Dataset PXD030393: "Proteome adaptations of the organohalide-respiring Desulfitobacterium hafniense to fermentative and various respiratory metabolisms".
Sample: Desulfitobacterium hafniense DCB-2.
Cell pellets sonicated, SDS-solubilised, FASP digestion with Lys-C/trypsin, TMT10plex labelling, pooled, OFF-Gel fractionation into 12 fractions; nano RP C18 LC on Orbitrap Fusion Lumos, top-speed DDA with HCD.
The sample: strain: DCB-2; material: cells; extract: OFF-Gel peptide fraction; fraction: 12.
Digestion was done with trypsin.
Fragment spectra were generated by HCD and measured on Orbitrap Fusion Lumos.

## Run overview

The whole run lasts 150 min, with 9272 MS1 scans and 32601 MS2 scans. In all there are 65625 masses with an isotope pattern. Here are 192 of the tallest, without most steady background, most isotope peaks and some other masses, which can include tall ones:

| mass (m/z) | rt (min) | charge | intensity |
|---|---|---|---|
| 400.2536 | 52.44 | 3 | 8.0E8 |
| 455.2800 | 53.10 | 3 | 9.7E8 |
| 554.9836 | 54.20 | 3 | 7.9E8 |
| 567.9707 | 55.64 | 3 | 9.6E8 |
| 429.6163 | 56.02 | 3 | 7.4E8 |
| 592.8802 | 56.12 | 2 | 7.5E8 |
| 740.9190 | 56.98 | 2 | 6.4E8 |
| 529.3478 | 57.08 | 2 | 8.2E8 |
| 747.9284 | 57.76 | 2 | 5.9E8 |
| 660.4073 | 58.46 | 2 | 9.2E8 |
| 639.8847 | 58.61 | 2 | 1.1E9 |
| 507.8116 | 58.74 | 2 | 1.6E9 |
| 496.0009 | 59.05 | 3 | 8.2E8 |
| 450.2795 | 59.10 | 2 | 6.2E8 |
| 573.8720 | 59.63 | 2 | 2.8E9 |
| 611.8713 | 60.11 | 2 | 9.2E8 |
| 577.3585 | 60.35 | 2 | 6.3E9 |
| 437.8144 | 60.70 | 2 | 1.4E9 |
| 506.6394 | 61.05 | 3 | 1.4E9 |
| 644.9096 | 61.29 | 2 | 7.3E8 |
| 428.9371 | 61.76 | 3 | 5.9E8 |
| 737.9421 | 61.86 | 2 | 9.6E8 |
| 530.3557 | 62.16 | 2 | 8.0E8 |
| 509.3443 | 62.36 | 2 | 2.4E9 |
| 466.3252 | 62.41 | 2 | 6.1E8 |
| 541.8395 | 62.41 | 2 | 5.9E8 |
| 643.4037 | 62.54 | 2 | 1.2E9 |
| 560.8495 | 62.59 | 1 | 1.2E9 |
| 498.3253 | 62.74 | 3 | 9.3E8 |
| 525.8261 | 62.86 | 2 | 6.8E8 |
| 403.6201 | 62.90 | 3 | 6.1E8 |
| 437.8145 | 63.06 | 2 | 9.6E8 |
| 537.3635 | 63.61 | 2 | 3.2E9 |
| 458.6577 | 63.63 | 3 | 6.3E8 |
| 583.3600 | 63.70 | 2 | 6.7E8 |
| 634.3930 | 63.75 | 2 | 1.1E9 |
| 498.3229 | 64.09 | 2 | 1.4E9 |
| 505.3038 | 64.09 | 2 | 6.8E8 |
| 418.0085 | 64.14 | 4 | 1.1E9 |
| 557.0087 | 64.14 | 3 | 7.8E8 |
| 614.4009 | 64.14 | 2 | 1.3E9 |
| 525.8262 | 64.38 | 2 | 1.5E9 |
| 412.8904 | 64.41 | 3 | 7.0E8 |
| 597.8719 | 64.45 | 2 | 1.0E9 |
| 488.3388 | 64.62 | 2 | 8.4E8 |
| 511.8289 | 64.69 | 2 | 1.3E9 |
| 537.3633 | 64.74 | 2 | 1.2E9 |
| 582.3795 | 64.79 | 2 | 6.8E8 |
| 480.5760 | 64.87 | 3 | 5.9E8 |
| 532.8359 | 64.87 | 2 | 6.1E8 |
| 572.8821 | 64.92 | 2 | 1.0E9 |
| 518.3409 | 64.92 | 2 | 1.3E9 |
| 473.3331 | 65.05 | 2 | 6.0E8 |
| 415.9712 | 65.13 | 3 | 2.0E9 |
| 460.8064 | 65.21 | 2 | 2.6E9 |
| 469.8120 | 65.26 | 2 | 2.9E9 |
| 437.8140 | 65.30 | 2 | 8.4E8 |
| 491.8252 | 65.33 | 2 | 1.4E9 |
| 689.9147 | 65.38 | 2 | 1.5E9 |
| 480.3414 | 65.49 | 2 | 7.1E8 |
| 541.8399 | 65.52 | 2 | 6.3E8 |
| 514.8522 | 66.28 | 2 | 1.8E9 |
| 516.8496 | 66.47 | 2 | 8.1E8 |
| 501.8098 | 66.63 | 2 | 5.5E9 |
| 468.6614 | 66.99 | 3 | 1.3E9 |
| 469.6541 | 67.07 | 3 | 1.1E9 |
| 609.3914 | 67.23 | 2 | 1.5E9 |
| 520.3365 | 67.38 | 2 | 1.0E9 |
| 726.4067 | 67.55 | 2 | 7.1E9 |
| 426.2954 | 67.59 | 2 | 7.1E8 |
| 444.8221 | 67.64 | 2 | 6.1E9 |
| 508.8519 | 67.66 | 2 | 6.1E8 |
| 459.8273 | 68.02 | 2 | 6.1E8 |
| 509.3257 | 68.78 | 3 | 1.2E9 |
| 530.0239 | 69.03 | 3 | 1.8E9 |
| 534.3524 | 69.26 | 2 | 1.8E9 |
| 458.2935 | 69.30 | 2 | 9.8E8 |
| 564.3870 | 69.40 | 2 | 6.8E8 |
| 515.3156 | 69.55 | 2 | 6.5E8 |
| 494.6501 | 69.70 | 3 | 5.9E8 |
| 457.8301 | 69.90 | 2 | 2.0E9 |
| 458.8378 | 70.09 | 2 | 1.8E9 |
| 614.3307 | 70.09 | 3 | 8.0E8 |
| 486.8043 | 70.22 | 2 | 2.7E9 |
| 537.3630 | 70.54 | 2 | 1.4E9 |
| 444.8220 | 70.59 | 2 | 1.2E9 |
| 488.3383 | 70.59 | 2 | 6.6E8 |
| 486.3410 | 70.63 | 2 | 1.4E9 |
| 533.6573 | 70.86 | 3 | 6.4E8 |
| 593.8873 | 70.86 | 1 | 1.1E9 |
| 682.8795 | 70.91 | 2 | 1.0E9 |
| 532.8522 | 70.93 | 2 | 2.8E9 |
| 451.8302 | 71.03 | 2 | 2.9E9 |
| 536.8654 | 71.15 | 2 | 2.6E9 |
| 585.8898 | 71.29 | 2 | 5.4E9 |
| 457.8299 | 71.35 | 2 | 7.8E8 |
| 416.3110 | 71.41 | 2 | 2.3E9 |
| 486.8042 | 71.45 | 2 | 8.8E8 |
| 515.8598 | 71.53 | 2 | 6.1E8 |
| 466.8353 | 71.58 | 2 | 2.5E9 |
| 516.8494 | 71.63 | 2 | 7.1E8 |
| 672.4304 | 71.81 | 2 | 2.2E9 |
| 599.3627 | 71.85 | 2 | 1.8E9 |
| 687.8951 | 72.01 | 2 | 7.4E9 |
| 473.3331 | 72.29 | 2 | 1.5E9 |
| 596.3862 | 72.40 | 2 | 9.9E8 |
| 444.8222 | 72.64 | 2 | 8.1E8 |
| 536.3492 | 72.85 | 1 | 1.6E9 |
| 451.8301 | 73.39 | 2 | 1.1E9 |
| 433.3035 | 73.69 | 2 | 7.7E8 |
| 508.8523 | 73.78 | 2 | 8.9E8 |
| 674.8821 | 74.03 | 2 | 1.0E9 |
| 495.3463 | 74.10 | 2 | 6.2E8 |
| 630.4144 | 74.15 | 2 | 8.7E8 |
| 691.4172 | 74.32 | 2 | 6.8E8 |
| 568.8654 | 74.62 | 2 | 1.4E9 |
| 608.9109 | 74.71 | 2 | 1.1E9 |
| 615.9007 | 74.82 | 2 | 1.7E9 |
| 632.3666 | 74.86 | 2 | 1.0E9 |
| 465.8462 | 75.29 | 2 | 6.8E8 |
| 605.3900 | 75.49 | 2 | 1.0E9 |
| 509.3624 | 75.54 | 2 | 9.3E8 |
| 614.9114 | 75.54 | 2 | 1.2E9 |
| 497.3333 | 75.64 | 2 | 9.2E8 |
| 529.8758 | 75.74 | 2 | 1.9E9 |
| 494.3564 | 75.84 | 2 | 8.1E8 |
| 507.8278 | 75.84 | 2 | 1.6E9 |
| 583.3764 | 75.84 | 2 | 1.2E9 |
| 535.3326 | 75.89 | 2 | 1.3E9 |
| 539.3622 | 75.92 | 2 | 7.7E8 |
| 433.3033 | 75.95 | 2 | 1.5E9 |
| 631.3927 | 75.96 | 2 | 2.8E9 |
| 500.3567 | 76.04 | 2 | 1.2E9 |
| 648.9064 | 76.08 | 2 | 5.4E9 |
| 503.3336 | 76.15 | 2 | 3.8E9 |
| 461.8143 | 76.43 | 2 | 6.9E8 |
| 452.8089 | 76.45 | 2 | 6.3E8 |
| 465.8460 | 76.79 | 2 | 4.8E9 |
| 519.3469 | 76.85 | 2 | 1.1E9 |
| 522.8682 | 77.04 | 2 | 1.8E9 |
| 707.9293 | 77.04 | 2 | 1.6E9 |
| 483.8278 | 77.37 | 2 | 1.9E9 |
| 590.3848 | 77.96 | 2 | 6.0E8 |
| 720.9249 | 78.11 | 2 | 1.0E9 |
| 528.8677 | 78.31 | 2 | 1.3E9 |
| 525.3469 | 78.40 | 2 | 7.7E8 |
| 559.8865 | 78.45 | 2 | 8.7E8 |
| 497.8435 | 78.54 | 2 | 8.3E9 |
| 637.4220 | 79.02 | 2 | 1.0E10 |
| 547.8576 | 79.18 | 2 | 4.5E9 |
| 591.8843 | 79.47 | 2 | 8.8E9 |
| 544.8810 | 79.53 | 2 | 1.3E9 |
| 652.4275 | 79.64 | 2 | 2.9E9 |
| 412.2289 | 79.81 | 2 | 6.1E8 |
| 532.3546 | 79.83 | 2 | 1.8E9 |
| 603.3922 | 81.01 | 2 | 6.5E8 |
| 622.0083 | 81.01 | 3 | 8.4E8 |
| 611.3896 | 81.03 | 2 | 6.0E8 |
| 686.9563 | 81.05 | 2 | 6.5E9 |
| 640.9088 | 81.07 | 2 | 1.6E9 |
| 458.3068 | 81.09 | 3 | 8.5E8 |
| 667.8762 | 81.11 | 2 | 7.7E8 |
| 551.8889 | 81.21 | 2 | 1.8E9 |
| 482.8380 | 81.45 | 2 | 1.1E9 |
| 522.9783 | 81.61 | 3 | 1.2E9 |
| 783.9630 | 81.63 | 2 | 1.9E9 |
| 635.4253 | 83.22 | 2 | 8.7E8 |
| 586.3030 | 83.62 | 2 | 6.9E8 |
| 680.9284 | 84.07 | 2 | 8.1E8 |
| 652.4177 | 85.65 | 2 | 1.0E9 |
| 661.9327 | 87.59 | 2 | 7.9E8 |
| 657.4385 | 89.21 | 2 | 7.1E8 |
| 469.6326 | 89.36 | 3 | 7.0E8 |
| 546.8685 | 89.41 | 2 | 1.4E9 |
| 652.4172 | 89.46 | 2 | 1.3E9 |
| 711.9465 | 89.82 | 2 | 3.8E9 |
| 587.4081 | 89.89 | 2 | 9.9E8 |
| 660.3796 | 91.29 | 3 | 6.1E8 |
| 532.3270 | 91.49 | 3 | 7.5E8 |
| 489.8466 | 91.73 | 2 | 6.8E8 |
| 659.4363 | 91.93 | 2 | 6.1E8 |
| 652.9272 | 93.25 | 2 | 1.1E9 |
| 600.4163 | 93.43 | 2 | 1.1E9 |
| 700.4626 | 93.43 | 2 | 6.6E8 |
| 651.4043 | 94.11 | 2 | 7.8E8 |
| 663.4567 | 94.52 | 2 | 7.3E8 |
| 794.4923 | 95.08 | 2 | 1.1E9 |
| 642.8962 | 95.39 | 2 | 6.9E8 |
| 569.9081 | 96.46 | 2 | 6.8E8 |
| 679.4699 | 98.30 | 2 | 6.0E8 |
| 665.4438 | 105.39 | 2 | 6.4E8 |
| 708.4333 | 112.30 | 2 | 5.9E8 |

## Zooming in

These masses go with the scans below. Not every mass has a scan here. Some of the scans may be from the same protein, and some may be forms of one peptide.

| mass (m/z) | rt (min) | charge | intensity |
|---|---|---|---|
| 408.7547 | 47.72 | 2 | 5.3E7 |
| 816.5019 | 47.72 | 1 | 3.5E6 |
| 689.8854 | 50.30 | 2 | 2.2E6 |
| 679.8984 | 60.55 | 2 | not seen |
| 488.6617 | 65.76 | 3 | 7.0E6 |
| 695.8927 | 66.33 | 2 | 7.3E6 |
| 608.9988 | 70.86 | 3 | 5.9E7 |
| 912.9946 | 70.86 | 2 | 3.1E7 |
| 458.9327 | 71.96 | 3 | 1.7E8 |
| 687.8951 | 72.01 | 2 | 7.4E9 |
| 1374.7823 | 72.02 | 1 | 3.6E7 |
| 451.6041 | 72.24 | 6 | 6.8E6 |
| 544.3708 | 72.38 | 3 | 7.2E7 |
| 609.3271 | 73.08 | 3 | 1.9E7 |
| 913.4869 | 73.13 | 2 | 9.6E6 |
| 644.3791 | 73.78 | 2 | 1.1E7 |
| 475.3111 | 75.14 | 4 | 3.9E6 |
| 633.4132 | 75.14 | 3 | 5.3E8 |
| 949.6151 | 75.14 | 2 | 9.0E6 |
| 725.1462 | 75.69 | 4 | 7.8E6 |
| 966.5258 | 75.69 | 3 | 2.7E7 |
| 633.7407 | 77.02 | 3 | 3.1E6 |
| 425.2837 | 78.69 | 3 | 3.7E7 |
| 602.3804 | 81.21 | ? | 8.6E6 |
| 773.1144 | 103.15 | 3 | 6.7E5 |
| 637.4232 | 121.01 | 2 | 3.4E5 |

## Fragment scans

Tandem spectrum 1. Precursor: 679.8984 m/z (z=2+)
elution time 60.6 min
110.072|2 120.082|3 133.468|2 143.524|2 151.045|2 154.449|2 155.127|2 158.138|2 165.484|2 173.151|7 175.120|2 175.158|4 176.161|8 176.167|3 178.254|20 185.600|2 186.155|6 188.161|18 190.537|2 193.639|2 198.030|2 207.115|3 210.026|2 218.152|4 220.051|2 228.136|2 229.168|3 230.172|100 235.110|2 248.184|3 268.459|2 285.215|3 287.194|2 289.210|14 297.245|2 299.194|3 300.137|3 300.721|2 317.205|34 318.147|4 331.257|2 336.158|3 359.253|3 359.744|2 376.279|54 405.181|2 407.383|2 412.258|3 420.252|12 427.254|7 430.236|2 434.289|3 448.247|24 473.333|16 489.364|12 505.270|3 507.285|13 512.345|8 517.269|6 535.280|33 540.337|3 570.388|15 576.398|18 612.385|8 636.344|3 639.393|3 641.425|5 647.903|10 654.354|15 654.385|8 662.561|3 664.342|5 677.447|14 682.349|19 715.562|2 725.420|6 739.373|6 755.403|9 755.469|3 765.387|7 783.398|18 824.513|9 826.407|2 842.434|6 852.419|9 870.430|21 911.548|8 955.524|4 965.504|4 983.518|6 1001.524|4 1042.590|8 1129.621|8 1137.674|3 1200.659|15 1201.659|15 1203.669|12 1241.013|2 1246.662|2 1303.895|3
Peptide: [TMT6plex]-SMSFTSIK[TMT6plex]
Match probability: 99%
Peak labels: 120.082 immonium F, 207.115 SF-CO internal, 230.172 cleaved tag, 235.110 SF internal, 289.210 a1, 317.205 b1, 318.147 SFT-H2O internal, 336.158 SFT internal, 359.253 y1-NH3, 376.279 y1, 420.252 a2, 430.236 b2-H2O, 448.247 b2, 489.364 y2, 507.285 a3, 517.269 b3-H2O, 535.280 b3, 576.398 y3, 654.354 a4, 664.342 b4-H2O, 677.447 y4, 682.349 b4, 755.403 a5, 765.387 b5-H2O, 783.398 b5, 824.513 y5, 842.434 a6, 852.419 b6-H2O, 870.430 b6, 911.548 y6, 955.524 a7, 965.504 b7-H2O, 983.518 b7, 1042.590 y7

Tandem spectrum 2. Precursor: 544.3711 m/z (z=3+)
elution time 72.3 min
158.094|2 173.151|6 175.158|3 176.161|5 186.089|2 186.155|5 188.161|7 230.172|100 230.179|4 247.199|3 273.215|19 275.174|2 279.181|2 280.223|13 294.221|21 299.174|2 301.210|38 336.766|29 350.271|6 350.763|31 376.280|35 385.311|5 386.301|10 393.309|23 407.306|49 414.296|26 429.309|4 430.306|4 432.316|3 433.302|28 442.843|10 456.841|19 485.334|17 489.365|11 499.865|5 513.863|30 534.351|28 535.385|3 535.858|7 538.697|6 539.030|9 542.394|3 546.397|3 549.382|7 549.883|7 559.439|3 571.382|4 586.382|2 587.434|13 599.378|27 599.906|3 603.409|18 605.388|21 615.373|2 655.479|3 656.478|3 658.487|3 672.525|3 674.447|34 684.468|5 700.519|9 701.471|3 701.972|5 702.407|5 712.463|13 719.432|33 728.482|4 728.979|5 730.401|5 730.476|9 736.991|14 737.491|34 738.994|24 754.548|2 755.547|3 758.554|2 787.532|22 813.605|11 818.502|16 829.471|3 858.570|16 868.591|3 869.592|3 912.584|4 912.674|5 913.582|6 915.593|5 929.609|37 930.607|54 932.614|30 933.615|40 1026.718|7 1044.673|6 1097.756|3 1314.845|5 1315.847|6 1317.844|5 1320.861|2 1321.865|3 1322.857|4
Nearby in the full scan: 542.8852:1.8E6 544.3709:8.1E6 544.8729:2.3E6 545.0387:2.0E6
Peptide: [TMT6plex]-K[TMT6plex]ILVNATGK[TMT6plex]
Match probability: 99%
Peak labels: 230.172 cleaved tag, 294.221 b1^2, 350.763 b2^2, 376.280 y1, 407.306 b3^2, 433.302 y2, 456.841 b4^2, 513.863 b5^2, 534.351 y3, 538.697 parent-NH3^3, 539.030 parent-NH3^3+i, 549.382 b6^2, 549.883 b6^2+i, 559.439 a1, 587.434 b1, 599.906 b7^2, 605.388 y4, 672.525 a2, 700.519 b2, 702.407 y5-NH3, 719.432 y5, 813.605 b3, 818.502 y6, 912.674 b4, 913.582 y7-H2O, 1026.718 b5, 1044.673 y8, 1097.756 b6

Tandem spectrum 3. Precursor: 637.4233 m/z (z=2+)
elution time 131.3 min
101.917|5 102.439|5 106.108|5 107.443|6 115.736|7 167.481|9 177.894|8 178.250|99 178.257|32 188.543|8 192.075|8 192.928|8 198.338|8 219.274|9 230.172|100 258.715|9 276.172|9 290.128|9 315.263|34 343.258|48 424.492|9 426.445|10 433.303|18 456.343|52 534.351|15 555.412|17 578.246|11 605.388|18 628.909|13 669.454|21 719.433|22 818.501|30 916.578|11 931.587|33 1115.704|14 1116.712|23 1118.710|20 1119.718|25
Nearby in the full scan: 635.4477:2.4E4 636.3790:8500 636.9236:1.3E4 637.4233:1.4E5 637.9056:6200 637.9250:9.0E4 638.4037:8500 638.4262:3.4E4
Against scan 2, the neutral mass is about 357.26 Da lighter. Recurring here: that scan's y2, y3, y4, y5 and y6. Moved by the same mass: that scan's b2 to 343.258 (b1 here), b3 to 456.343 (b2 here), b4 to 555.412 (b3 here), b5 to 669.454 (b4 here).
Peptide: [TMT6plex]-ILVNATGK[TMT6plex]
Match probability: 99%
Peak labels: 230.172 cleaved tag, 315.263 a1, 343.258 b1, 433.303 y2, 456.343 b2, 534.351 y3, 555.412 b3, 605.388 y4, 628.909 parent-NH3^2, 669.454 b4, 719.433 y5, 818.501 y6, 931.587 y7

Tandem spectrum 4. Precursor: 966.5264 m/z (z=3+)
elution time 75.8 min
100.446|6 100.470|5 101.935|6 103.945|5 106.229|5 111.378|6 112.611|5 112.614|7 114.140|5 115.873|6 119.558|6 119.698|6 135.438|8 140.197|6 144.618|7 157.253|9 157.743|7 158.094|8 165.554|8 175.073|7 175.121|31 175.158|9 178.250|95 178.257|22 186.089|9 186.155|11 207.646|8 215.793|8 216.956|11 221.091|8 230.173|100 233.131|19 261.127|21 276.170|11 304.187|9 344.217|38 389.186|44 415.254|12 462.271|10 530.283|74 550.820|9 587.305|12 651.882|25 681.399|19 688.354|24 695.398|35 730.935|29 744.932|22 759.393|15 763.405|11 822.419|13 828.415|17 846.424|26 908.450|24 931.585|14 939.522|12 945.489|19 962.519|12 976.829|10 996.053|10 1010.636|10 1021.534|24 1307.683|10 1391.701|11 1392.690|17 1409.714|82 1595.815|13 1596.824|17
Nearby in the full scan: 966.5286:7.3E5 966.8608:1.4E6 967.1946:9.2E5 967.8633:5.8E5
Peptide: [TMT6plex]-NADGTASVK[TMT6plex]SVPYQLSSGQSSVTR
Match probability: 99%
Peak labels: 158.094 y1-NH3, 175.073 SS internal, 175.121 y1, 186.089 GQ internal, 230.173 cleaved tag, 233.131 PY-CO internal, 261.127 PY internal, 276.170 y2, 344.217 b1, 389.186 PYQ internal, 415.254 b2, 462.271 y4, 530.283 b3, 587.305 b4, 651.882 b9^2, 688.354 b5, 695.398 b10^2, 744.932 b11^2, 759.393 b6, 828.415 b7-H2O, 846.424 b7, 908.450 y9, 945.489 b8, 1021.534 y10, 1391.701 y13-H2O, 1392.690 y13-NH3, 1409.714 y13, 1595.815 y15, 1596.824 y15+i

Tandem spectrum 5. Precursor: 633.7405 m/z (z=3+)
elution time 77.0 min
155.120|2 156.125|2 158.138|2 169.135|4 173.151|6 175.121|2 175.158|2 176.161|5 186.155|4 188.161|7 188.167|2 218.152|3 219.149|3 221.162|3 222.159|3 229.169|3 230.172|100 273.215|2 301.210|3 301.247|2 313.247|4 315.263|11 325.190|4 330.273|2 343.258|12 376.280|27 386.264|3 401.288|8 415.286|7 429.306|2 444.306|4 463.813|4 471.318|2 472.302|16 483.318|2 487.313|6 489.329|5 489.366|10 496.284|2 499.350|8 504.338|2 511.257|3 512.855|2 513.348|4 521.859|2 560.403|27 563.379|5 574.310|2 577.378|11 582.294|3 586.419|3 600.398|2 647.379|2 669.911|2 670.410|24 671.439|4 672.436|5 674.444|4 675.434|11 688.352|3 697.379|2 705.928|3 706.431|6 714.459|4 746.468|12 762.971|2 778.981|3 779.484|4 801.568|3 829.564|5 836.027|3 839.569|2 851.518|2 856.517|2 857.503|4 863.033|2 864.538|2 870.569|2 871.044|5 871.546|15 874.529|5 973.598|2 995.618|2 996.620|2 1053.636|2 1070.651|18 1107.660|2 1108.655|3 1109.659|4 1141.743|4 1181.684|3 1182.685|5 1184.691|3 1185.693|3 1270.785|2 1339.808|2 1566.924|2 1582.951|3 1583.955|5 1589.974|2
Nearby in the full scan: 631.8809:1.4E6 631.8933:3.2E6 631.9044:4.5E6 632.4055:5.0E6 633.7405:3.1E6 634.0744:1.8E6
Peptide: [TMT6plex]-IQ[Deamidated]K[TMT6plex]PVQADALK[TMT6plex]
Match probability: 99%
Peak labels: 230.172 cleaved tag, 315.263 a1, 325.190 PVQ internal, 343.258 b1, 376.280 y1, 415.286 b3^2, 444.306 a2, 463.813 b4^2, 472.302 b2, 487.313 Q[Deamidated]K[TMT6plex] internal, 489.366 y2, 504.338 b5-H2O^2, 511.257 PVQAD internal, 513.348 b5^2, 560.403 y3, 577.378 b6^2, 582.294 PVQADA internal, 670.410 b8^2, 675.434 y4, 705.928 b9^2, 714.459 y9^2, 746.468 y5, 778.981 y10^2, 779.484 y10^2+i, 801.568 a3, 829.564 b3, 856.517 y6-H2O, 857.503 y6-NH3, 874.529 y6, 973.598 y7, 1070.651 y8, 1339.808 b8

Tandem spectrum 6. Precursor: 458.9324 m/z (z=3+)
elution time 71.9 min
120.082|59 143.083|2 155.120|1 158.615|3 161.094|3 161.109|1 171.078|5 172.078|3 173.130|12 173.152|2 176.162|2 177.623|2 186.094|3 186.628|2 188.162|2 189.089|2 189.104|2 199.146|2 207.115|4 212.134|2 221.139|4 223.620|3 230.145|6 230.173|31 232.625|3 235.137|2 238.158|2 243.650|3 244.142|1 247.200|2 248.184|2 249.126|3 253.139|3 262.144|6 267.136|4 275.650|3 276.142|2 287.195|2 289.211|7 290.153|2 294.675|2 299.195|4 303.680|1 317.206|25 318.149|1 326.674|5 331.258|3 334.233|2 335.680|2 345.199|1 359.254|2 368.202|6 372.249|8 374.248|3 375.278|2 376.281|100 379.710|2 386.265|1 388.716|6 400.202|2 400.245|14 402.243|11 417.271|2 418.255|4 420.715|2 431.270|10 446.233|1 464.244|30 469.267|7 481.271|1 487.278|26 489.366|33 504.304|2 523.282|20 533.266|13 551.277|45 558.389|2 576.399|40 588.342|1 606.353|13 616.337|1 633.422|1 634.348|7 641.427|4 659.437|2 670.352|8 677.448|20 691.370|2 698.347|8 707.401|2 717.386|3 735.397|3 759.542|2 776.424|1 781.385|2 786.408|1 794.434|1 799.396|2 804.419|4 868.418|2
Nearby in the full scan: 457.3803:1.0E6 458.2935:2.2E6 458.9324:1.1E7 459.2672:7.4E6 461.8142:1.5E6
Against scan 1, the neutral mass is about 15.99 Da heavier. The peaks in common include that scan's b1, y1, y2, y3 and y4. Shifted by that mass: that scan's b2 to 464.244, b3 to 551.277, b4 to 698.347, b5 to 799.396.
Peptide: [TMT6plex]-SM[Oxidation]SFTSIK[TMT6plex]
Match probability: 99%
Peak labels: 120.082 immonium F, 161.094 TS-CO internal, 171.078 TS-H2O internal, 189.089 TS internal, 230.173 cleaved tag, 249.126 FT internal, 289.211 a1, 317.206 b1, 359.254 y1-NH3, 376.281 y1, 400.245 b2-CH4SO, 446.233 b2-H2O, 464.244 b2, 487.278 b3-CH4SO, 489.366 y2, 523.282 a3, 533.266 b3-H2O, 551.277 b3, 558.389 y3-H2O, 576.399 y3, 634.348 b4-CH4SO, 659.437 y4-H2O, 670.352 a4, 677.448 y4, 698.347 b4, 735.397 b5-CH4SO, 781.385 b5-H2O, 799.396 b5, 868.418 b6-H2O

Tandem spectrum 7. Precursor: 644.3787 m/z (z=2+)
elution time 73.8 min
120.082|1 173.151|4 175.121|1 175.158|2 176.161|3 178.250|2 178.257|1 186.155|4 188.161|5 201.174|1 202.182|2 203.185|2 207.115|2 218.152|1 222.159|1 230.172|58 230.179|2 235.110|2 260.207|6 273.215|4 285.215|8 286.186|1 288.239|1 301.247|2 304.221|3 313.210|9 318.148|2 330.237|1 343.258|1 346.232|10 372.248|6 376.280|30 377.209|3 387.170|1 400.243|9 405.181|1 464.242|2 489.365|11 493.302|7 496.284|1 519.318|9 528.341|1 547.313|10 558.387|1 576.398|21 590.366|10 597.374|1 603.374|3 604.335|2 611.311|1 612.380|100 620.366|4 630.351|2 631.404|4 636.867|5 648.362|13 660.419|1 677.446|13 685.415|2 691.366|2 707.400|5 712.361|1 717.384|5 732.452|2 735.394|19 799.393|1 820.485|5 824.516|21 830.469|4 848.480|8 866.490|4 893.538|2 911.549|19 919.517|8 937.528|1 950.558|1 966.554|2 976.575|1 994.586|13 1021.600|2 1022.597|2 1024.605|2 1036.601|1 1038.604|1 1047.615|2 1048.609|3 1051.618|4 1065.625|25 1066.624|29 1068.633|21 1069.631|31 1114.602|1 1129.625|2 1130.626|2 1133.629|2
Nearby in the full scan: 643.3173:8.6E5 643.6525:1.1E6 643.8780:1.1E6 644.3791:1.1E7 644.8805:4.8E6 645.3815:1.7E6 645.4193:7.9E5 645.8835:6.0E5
Relative to scan 6, this peptide measures about 87.03 Da lighter. Shared peaks include scan 6's y1, y2, y3 and y4. Moved by the same mass: scan 6's b2 to 377.209 (b1 here), b3 to 464.242 (b2 here), b4 to 611.311 (b3 here), b5 to 712.361 (b4 here).
Peptide: [TMT6plex]-M[Oxidation]SFTSIK[TMT6plex]
Match probability: 99%
Peak labels: 120.082 immonium F, 230.172 cleaved tag, 376.280 y1, 377.209 b1, 400.243 b2-CH4SO, 464.242 b2, 489.365 y2, 547.313 b3-CH4SO, 558.387 y3-H2O, 576.398 y3, 611.311 b3, 612.380 parent-CH4SO^2, 648.362 b4-CH4SO, 660.419 y4-NH3, 677.446 y4, 712.361 b4, 735.394 b5-CH4SO, 799.393 b5, 824.516 y5, 848.480 b6-CH4SO, 893.538 y6-H2O, 911.549 y6

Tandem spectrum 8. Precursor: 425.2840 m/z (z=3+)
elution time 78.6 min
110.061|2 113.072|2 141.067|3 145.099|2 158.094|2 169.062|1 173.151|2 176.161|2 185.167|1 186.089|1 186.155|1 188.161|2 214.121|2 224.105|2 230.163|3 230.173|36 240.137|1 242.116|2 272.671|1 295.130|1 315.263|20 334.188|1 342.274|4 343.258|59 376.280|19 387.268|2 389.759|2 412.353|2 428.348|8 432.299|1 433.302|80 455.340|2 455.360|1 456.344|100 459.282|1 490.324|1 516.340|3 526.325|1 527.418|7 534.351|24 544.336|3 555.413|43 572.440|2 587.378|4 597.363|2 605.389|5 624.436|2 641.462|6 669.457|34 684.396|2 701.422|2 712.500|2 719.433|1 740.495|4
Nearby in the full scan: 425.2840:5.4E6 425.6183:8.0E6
Same neutral mass as scan 3, in a different charge state, but 53 min earlier. Shared peaks include scan 3's b1, b2, b3, b4, y2, y3, y4 and y5.
Peptide: [TMT6plex]-ILVNATGK[TMT6plex]
Match probability: 99%
Peak labels: 158.094 NA-CO internal, 186.089 NA internal, 214.121 VN internal, 230.173 cleaved tag, 315.263 a1, 343.258 b1, 376.280 y1, 428.348 a2, 433.302 y2, 456.344 b2, 516.340 y3-H2O, 527.418 a3, 534.351 y3, 555.413 b3, 587.378 y4-H2O, 605.389 y4, 641.462 a4, 669.457 b4, 701.422 y5-H2O, 712.500 a5, 719.433 y5, 740.495 b5

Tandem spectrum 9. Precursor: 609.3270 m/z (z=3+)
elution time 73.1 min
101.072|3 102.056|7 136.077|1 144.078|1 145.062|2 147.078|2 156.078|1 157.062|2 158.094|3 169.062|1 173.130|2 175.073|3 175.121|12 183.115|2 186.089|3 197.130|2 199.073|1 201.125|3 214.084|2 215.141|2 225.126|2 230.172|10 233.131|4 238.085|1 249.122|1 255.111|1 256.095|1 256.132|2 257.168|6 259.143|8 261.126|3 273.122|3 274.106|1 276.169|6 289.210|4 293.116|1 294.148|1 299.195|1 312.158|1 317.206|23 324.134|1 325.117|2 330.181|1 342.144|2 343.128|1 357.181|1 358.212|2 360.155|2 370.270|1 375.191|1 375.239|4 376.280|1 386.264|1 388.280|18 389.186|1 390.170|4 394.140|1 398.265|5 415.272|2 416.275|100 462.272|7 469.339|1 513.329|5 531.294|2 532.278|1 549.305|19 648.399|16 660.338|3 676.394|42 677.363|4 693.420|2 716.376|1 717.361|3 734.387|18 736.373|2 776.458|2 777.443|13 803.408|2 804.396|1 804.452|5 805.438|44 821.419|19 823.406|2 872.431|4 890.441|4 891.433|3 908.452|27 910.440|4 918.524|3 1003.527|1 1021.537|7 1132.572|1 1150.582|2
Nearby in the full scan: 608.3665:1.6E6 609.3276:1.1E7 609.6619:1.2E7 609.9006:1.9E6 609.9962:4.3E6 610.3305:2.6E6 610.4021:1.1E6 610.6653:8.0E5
Compared with scan 4, the neutral mass is about 1071.60 Da lighter. The peaks in common include that scan's y1, y2, y4, y9 and y10.
Peptide: [TMT6plex]-SVPYQ[Deamidated]LSSGQSSVTR
Match probability: 99%
Peak labels: 101.072 immonium Q, 136.077 immonium Y, 145.062 SG internal, 147.078 SS-CO internal, 157.062 SS-H2O internal, 158.094 y1-NH3, 173.130 LS-CO internal, 175.073 SS internal, 175.121 y1, 183.115 LS-H2O internal, 186.089 GQ internal, 197.130 VP internal, 201.125 LS internal, 230.172 cleaved tag, 233.131 PY-CO internal, 255.111 SGQ-H2O internal, 259.143 y2-NH3, 261.126 PY internal, 273.122 SGQ internal, 276.169 y2, 289.210 a1, 293.116 YQ[Deamidated] internal, 317.206 b1, 330.181 y6-H2O^2, 358.212 y3-NH3, 360.155 SSGQ internal, 375.191 SSVT internal, 375.239 y3, 388.280 a2, 390.170 PYQ[Deamidated] internal, 398.265 b2-H2O, 416.275 b2, 462.272 y4, 513.329 b3, 531.294 y5-H2O, 532.278 y5-NH3, 549.305 y5, 648.399 a4, 660.338 y6-NH3, 676.394 b4, 677.363 y6, 716.376 y7-H2O, 717.361 y7-NH3, 734.387 y7, 777.443 a5, 803.408 y8-H2O, 804.396 y8-NH3, 805.438 b5, 821.419 y8, 890.441 y9-H2O, 891.433 y9-NH3, 908.452 y9, 918.524 b6, 1003.527 y10-H2O, 1021.537 y10, 1150.582 y11

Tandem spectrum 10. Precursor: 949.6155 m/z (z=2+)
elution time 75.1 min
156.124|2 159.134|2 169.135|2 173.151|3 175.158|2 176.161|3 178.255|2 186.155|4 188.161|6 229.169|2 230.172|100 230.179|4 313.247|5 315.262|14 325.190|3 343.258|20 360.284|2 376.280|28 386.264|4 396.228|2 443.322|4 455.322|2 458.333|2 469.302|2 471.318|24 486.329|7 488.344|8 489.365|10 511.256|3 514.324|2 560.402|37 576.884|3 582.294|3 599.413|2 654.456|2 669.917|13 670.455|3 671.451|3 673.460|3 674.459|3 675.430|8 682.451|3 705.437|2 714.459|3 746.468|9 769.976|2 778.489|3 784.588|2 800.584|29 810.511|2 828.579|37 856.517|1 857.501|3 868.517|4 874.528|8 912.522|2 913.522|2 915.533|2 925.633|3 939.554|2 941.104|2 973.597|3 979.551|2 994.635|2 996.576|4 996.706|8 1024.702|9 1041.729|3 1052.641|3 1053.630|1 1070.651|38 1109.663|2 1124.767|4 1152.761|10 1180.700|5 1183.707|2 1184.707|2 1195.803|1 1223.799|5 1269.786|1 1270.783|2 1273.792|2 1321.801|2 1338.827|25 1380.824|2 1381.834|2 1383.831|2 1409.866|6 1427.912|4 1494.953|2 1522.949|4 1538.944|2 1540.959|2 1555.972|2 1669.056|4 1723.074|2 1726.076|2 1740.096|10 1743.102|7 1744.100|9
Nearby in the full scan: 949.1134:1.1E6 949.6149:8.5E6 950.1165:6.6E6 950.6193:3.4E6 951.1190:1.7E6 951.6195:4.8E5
Against scan 5, the neutral mass is about 0.98 Da lighter. The peaks in common include scan 5's y2, y3, y4, y5, y6, y7, y8 and y9^2. Moved by the same mass, divided by the ion's charge: scan 5's b2 to 471.318, b3 to 828.579, b6^2 to 576.884, b8 to 1338.827, b8^2 to 669.917.
Peptide: [TMT6plex]-IQK[TMT6plex]PVQADALK[TMT6plex]
Match probability: 99%
Peak labels: 230.172 cleaved tag, 315.262 a1, 325.190 PVQ internal, 343.258 b1, 376.280 y1, 396.228 PVQA internal, 443.322 a2, 455.322 K[TMT6plex]P internal, 458.333 QK[TMT6plex]-CO internal, 471.318 b2, 486.329 QK[TMT6plex] internal, 489.365 y2, 511.256 PVQAD internal, 560.402 y3, 576.884 b6^2, 582.294 PVQADA internal, 669.917 b8^2, 675.430 y4, 682.451 QK[TMT6plex]PV internal, 705.437 b9^2, 714.459 y9^2, 746.468 y5, 769.976 y10-NH3^2, 778.489 y10^2, 800.584 a3, 828.579 b3, 856.517 y6-H2O, 857.501 y6-NH3, 874.528 y6, 925.633 b4, 941.104 parent-NH3^2, 973.597 y7, 996.706 a5, 1024.702 b5, 1052.641 y8-H2O, 1053.630 y8-NH3, 1070.651 y8, 1124.767 a6, 1152.761 b6, 1195.803 a7, 1223.799 b7, 1321.801 b8-NH3, 1338.827 b8, 1409.866 b9, 1427.912 y9, 1494.953 a10, 1522.949 b10, 1538.944 y10-NH3, 1555.972 y10

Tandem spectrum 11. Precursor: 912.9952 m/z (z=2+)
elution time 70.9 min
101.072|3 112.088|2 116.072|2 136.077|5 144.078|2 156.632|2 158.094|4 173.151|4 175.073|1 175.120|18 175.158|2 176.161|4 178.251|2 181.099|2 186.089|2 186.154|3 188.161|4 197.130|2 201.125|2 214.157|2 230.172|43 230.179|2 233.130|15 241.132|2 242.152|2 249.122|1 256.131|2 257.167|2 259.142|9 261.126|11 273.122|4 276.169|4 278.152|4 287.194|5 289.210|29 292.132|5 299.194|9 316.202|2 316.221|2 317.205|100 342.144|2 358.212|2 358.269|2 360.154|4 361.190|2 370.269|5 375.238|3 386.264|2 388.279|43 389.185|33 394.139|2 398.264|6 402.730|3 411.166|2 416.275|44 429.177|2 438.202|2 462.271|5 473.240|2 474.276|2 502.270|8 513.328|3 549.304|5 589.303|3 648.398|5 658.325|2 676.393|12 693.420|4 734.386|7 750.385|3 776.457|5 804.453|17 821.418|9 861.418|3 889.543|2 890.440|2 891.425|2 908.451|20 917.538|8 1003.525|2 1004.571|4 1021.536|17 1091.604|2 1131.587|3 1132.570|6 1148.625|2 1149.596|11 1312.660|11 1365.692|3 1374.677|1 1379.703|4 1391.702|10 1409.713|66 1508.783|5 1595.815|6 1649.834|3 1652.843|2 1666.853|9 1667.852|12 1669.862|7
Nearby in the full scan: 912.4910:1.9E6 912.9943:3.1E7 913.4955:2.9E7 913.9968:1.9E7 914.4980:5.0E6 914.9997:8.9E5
Relative to scan 9, this peptide measures about 0.98 Da lighter. Shared peaks include scan 9's y2, y3, y4, y5, y7, y8, y9 and y10. Shifted by that mass: scan 9's b5 to 804.453, b6 to 917.538, y11 to 1149.596.
Peptide: [TMT6plex]-SVPYQLSSGQSSVTR
Match probability: 99%
Peak labels: 101.072 immonium Q, 112.088 immonium R-NH3, 136.077 immonium Y, 158.094 y1-NH3, 175.073 SS internal, 175.120 y1, 186.089 GQ internal, 197.130 VP internal, 201.125 LS internal, 214.157 QL-CO internal, 230.172 cleaved tag, 233.130 PY-CO internal, 242.152 QL internal, 259.142 y2-NH3, 261.126 PY internal, 273.122 SGQ internal, 276.169 y2, 289.210 a1, 292.132 YQ internal, 317.205 b1, 358.212 y3-NH3, 360.154 SSGQ internal, 375.238 y3, 388.279 a2, 389.185 PYQ internal, 398.264 b2-H2O, 416.275 b2, 462.271 y4, 502.270 y10-H2O^2, 513.328 b3, 549.304 y5, 589.303 PYQLS internal, 648.398 a4, 676.393 b4, 734.386 y7, 776.457 a5, 804.453 b5, 821.418 y8, 889.543 a6, 890.440 y9-H2O, 891.425 y9-NH3, 908.451 y9, 917.538 b6, 1003.525 y10-H2O, 1004.571 b7, 1021.536 y10, 1091.604 b8, 1132.570 y11-NH3, 1148.625 b9, 1149.596 y11, 1312.660 y12, 1391.702 y13-H2O, 1409.713 y13, 1508.783 y14

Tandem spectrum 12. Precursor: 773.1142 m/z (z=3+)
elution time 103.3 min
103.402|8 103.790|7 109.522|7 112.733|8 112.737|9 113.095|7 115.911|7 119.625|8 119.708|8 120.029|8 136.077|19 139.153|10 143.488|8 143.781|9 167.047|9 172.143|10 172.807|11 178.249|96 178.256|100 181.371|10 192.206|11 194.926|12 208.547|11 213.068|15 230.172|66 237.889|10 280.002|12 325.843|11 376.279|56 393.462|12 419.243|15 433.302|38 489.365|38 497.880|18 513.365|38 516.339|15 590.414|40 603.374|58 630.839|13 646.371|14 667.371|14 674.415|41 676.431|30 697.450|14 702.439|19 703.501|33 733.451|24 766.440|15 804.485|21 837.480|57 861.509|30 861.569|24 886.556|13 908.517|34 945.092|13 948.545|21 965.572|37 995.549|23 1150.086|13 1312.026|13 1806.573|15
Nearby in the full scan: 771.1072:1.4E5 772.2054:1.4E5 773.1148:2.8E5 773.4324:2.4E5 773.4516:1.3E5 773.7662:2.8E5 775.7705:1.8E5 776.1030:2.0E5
Peptide: [TMT6plex]-PIYAYASSTTTASALTLK[TMT6plex]
Match probability: 99%
Peak labels: 136.077 immonium Y, 230.172 cleaved tag, 376.279 y1, 489.365 y2, 590.414 y3, 603.374 b3, 674.415 b4, 703.501 y4, 837.480 b5, 861.569 y6, 908.517 b6, 995.549 b7

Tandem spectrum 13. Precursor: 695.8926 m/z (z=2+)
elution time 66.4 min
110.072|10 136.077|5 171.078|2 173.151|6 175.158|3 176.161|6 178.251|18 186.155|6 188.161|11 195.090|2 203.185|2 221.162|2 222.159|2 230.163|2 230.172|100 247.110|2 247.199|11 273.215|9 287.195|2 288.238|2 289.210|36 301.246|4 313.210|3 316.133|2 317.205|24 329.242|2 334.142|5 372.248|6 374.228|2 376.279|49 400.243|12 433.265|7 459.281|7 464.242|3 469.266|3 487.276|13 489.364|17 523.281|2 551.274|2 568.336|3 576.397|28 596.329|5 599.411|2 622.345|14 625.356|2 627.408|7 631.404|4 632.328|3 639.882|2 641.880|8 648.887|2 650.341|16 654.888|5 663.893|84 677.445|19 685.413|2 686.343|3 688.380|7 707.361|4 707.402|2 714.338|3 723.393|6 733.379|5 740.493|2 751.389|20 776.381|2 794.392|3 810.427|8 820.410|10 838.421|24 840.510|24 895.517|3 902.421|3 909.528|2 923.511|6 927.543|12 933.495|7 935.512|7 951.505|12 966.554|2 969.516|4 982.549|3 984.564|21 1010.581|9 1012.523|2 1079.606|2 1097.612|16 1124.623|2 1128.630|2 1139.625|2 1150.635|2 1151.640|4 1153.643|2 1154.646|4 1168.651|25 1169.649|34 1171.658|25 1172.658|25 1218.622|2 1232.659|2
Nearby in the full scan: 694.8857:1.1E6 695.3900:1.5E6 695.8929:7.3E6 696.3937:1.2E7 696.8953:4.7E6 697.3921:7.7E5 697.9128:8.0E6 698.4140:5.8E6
Against scan 1, the neutral mass is about 31.99 Da heavier. The peaks in common include that scan's b1, y1, y2, y3 and y4. Shifted by that mass: scan 1's b4 to 714.338, b6 to 902.421.
Peptide: [TMT6plex]-SM[Dioxidation]SFTSIK[TMT6plex]
Match probability: 85%
Other possibilities: something else - 15%
Peak labels: 230.172 cleaved tag, 289.210 a1, 317.205 b1, 376.279 y1, 489.364 y2, 576.397 y3, 677.445 y4, 686.343 a4, 714.338 b4, 902.421 b6

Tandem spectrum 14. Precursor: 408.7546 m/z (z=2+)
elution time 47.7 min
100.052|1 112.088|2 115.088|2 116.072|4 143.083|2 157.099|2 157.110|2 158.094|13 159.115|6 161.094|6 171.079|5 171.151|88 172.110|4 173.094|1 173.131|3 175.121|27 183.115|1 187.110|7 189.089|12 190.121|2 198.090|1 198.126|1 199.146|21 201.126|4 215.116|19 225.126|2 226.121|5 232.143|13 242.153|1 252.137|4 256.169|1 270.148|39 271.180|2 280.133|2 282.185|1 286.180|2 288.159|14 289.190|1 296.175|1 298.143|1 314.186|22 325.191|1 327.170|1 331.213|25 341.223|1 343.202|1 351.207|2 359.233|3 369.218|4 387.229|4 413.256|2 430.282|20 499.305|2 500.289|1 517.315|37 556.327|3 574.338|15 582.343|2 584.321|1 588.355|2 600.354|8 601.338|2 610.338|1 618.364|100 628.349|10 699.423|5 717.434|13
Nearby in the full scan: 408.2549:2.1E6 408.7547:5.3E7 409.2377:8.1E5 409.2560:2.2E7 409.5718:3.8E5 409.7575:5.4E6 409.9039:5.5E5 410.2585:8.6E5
Peptide: VVTSVVGR
Match probability: 99%
Peak labels: 112.088 immonium R-NH3, 157.099 VG internal, 157.110 y1-H2O, 158.094 y1-NH3, 159.115 SV-CO internal, 161.094 TS-CO internal, 171.079 TS-H2O internal, 171.151 a2, 173.131 VT-CO internal, 175.121 y1, 183.115 VT-H2O internal, 187.110 SV internal, 189.089 TS internal, 199.146 b2, 201.126 VT internal, 215.116 y2-NH3, 232.143 y2, 256.169 VVG internal, 270.148 VTS-H2O internal, 282.185 b3-H2O, 286.180 SVV internal, 288.159 VTS internal, 314.186 y3-NH3, 331.213 y3, 343.202 SVVG internal, 359.233 a4, 369.218 b4-H2O, 387.229 b4, 413.256 y4-NH3, 430.282 y4, 499.305 y5-H2O, 500.289 y5-NH3, 517.315 y5, 600.354 y6-H2O, 601.338 y6-NH3, 618.364 y6, 699.423 y7-H2O, 717.434 y7

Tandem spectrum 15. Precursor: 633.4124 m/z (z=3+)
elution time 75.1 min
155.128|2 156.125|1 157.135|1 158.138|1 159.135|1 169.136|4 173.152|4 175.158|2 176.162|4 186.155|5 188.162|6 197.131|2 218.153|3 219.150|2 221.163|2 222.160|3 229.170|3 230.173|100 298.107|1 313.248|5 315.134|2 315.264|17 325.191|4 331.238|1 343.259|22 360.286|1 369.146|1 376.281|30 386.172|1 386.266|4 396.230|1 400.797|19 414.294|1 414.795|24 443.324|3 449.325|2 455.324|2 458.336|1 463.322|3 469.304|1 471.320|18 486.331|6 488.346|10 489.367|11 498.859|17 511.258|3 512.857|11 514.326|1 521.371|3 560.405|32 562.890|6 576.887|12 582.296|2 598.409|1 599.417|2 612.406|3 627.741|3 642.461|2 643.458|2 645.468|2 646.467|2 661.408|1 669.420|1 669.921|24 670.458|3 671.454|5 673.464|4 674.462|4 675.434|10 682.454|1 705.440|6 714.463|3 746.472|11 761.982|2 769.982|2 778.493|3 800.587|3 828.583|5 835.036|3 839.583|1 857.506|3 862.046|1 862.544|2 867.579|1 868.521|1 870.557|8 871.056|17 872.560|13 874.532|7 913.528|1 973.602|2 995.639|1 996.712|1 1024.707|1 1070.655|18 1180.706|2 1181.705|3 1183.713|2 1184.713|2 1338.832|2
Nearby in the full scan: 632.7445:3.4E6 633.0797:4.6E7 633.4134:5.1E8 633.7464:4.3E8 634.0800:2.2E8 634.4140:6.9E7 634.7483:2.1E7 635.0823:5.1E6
Same neutral mass as scan 10, in a different charge state and at about the same time. The peaks in common include that scan's y3, y4, y5, y6, y7, y8, y9^2 and y10^2.
Peptide: [TMT6plex]-IQK[TMT6plex]PVQADALK[TMT6plex]
Match probability: 99%
Peak labels: 169.136 PV-CO internal, 197.131 PV internal, 230.173 cleaved tag, 315.134 QAD internal, 315.264 a1, 325.191 PVQ internal, 343.259 b1, 376.281 y1, 386.172 QADA internal, 396.230 PVQA internal, 414.795 b3^2, 443.324 a2, 455.324 K[TMT6plex]P internal, 458.336 QK[TMT6plex]-CO internal, 463.322 b4^2, 471.320 b2, 486.331 QK[TMT6plex] internal, 489.367 y2, 511.258 PVQAD internal, 512.857 b5^2, 560.405 y3, 576.887 b6^2, 582.296 PVQADA internal, 612.406 b7^2, 627.741 parent-NH3^3, 661.408 b8-NH3^2, 669.921 b8^2, 675.434 y4, 682.454 QK[TMT6plex]PV internal, 705.440 b9^2, 714.463 y9^2, 746.472 y5, 761.982 b10^2, 769.982 y10-NH3^2, 778.493 y10^2, 800.587 a3, 828.583 b3, 857.506 y6-NH3, 874.532 y6, 973.602 y7, 996.712 a5, 1024.707 b5, 1070.655 y8, 1338.832 b8

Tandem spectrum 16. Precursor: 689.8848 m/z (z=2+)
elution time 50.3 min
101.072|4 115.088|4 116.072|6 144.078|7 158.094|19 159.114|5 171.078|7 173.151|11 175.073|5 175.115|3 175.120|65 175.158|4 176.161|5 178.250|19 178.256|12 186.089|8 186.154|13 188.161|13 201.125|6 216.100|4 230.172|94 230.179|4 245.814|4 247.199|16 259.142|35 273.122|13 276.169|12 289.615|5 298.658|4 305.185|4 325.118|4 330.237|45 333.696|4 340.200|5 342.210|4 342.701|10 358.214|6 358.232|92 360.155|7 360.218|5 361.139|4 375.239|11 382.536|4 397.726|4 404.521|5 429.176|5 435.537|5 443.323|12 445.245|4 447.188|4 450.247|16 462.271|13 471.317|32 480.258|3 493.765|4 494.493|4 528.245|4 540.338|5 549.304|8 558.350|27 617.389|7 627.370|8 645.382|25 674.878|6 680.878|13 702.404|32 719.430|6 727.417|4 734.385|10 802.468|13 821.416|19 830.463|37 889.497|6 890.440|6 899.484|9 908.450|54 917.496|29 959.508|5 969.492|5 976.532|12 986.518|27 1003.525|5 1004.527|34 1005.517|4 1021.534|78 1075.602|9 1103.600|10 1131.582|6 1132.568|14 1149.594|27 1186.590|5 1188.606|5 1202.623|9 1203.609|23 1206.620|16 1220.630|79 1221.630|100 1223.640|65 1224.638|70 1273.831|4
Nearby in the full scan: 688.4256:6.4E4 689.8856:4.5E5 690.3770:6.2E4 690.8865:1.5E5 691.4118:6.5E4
Relative to scan 11, this peptide measures about 446.22 Da lighter. The peaks in common include that scan's y2, y3, y4, y5, y7, y8, y9 and y10. Shifted by that mass: scan 11's b5 to 358.232 (b1 here), b6 to 471.317 (b2 here), b7 to 558.350 (b3 here), b8 to 645.382 (b4 here), b9 to 702.404 (b5 here).
Peptide: [TMT6plex]-QLSSGQSSVTR
Match probability: 99%
Peak labels: 101.072 immonium Q, 158.094 y1-NH3, 175.073 SS internal, 175.120 y1, 186.089 GQ internal, 201.125 LS internal, 216.100 QS internal, 230.172 cleaved tag, 259.142 y2-NH3, 273.122 SGQ internal, 276.169 y2, 330.237 a1, 358.214 y3-NH3, 358.232 b1, 360.155 SSGQ internal, 375.239 y3, 443.323 a2, 445.245 y4-NH3, 462.271 y4, 471.317 b2, 540.338 b3-H2O, 549.304 y5, 558.350 b3, 617.389 a4, 627.370 b4-H2O, 645.382 b4, 680.878 parent-H2O^2, 702.404 b5, 734.385 y7, 802.468 a6, 821.416 y8, 830.463 b6, 889.497 a7, 890.440 y9-H2O, 899.484 b7-H2O, 908.450 y9, 917.496 b7, 976.532 a8, 986.518 b8-H2O, 1003.525 y10-H2O, 1004.527 b8, 1021.534 y10, 1075.602 a9, 1103.600 b9

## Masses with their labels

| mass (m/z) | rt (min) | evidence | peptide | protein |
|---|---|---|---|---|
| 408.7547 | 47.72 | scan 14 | VVTSVVGR | Putative cell wall binding repeat 2-containing protein (B8FWI6) |
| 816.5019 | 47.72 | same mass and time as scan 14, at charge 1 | VVTSVVGR | Putative cell wall binding repeat 2-containing protein (B8FWI6) |
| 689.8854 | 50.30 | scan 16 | [TMT6plex]-QLSSGQSSVTR | Putative cell wall binding repeat 2-containing protein (B8FWI6) |
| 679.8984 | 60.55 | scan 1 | [TMT6plex]-SMSFTSIK[TMT6plex] | Putative cell wall binding repeat 2-containing protein (B8FWI6) |
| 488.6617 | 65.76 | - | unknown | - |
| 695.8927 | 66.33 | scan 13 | [TMT6plex]-SM[Dioxidation]SFTSIK[TMT6plex] | Putative cell wall binding repeat 2-containing protein (B8FWI6) |
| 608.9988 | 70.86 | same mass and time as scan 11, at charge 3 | [TMT6plex]-SVPYQLSSGQSSVTR | Putative cell wall binding repeat 2-containing protein (B8FWI6) |
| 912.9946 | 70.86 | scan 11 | [TMT6plex]-SVPYQLSSGQSSVTR | Putative cell wall binding repeat 2-containing protein (B8FWI6) |
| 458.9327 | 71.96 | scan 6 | [TMT6plex]-SM[Oxidation]SFTSIK[TMT6plex] | Putative cell wall binding repeat 2-containing protein (B8FWI6) |
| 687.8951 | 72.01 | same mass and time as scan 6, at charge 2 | [TMT6plex]-SM[Oxidation]SFTSIK[TMT6plex] | Putative cell wall binding repeat 2-containing protein (B8FWI6) |
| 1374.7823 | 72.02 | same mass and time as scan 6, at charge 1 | [TMT6plex]-SM[Oxidation]SFTSIK[TMT6plex] | Putative cell wall binding repeat 2-containing protein (B8FWI6) |
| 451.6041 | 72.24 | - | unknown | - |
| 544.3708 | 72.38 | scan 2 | [TMT6plex]-K[TMT6plex]ILVNATGK[TMT6plex] | Putative cell wall binding repeat 2-containing protein (B8FWI6) |
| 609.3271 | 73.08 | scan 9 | [TMT6plex]-SVPYQ[Deamidated]LSSGQSSVTR | Putative cell wall binding repeat 2-containing protein (B8FWI6) |
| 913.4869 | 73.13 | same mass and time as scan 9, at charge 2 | [TMT6plex]-SVPYQ[Deamidated]LSSGQSSVTR | Putative cell wall binding repeat 2-containing protein (B8FWI6) |
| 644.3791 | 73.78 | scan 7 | [TMT6plex]-M[Oxidation]SFTSIK[TMT6plex] | Putative cell wall binding repeat 2-containing protein (B8FWI6) |
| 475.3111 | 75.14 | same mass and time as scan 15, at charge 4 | [TMT6plex]-IQK[TMT6plex]PVQADALK[TMT6plex] | Putative cell wall binding repeat 2-containing protein (B8FWI6) |
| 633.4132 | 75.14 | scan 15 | [TMT6plex]-IQK[TMT6plex]PVQADALK[TMT6plex] | Putative cell wall binding repeat 2-containing protein (B8FWI6) |
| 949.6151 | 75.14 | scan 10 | [TMT6plex]-IQK[TMT6plex]PVQADALK[TMT6plex] | Putative cell wall binding repeat 2-containing protein (B8FWI6) |
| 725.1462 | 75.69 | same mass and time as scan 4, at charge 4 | [TMT6plex]-NADGTASVK[TMT6plex]SVPYQLSSGQSSVTR | Putative cell wall binding repeat 2-containing protein (B8FWI6) |
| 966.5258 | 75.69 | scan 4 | [TMT6plex]-NADGTASVK[TMT6plex]SVPYQLSSGQSSVTR | Putative cell wall binding repeat 2-containing protein (B8FWI6) |
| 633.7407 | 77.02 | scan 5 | [TMT6plex]-IQ[Deamidated]K[TMT6plex]PVQADALK[TMT6plex] | Putative cell wall binding repeat 2-containing protein (B8FWI6) |
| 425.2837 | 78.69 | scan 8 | [TMT6plex]-ILVNATGK[TMT6plex] | Putative cell wall binding repeat 2-containing protein (B8FWI6) |
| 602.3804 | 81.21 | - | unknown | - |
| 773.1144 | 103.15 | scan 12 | [TMT6plex]-PIYAYASSTTTASALTLK[TMT6plex] | Putative cell wall binding repeat 2-containing protein (B8FWI6) |
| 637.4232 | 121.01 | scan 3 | [TMT6plex]-ILVNATGK[TMT6plex] | Putative cell wall binding repeat 2-containing protein (B8FWI6) |

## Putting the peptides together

- Scans 1, 2, 3, 4, 5, 6, 7, 8, 9, 10, 11, 12, 13, 14, 15 and 16: 10 peptides of Putative cell wall binding repeat 2-containing protein (Dhaf_4483, B8FWI6). These scans cover residues 680-711, 722-732, 793-801, 873-880 and 895-912 of its 1135 residues.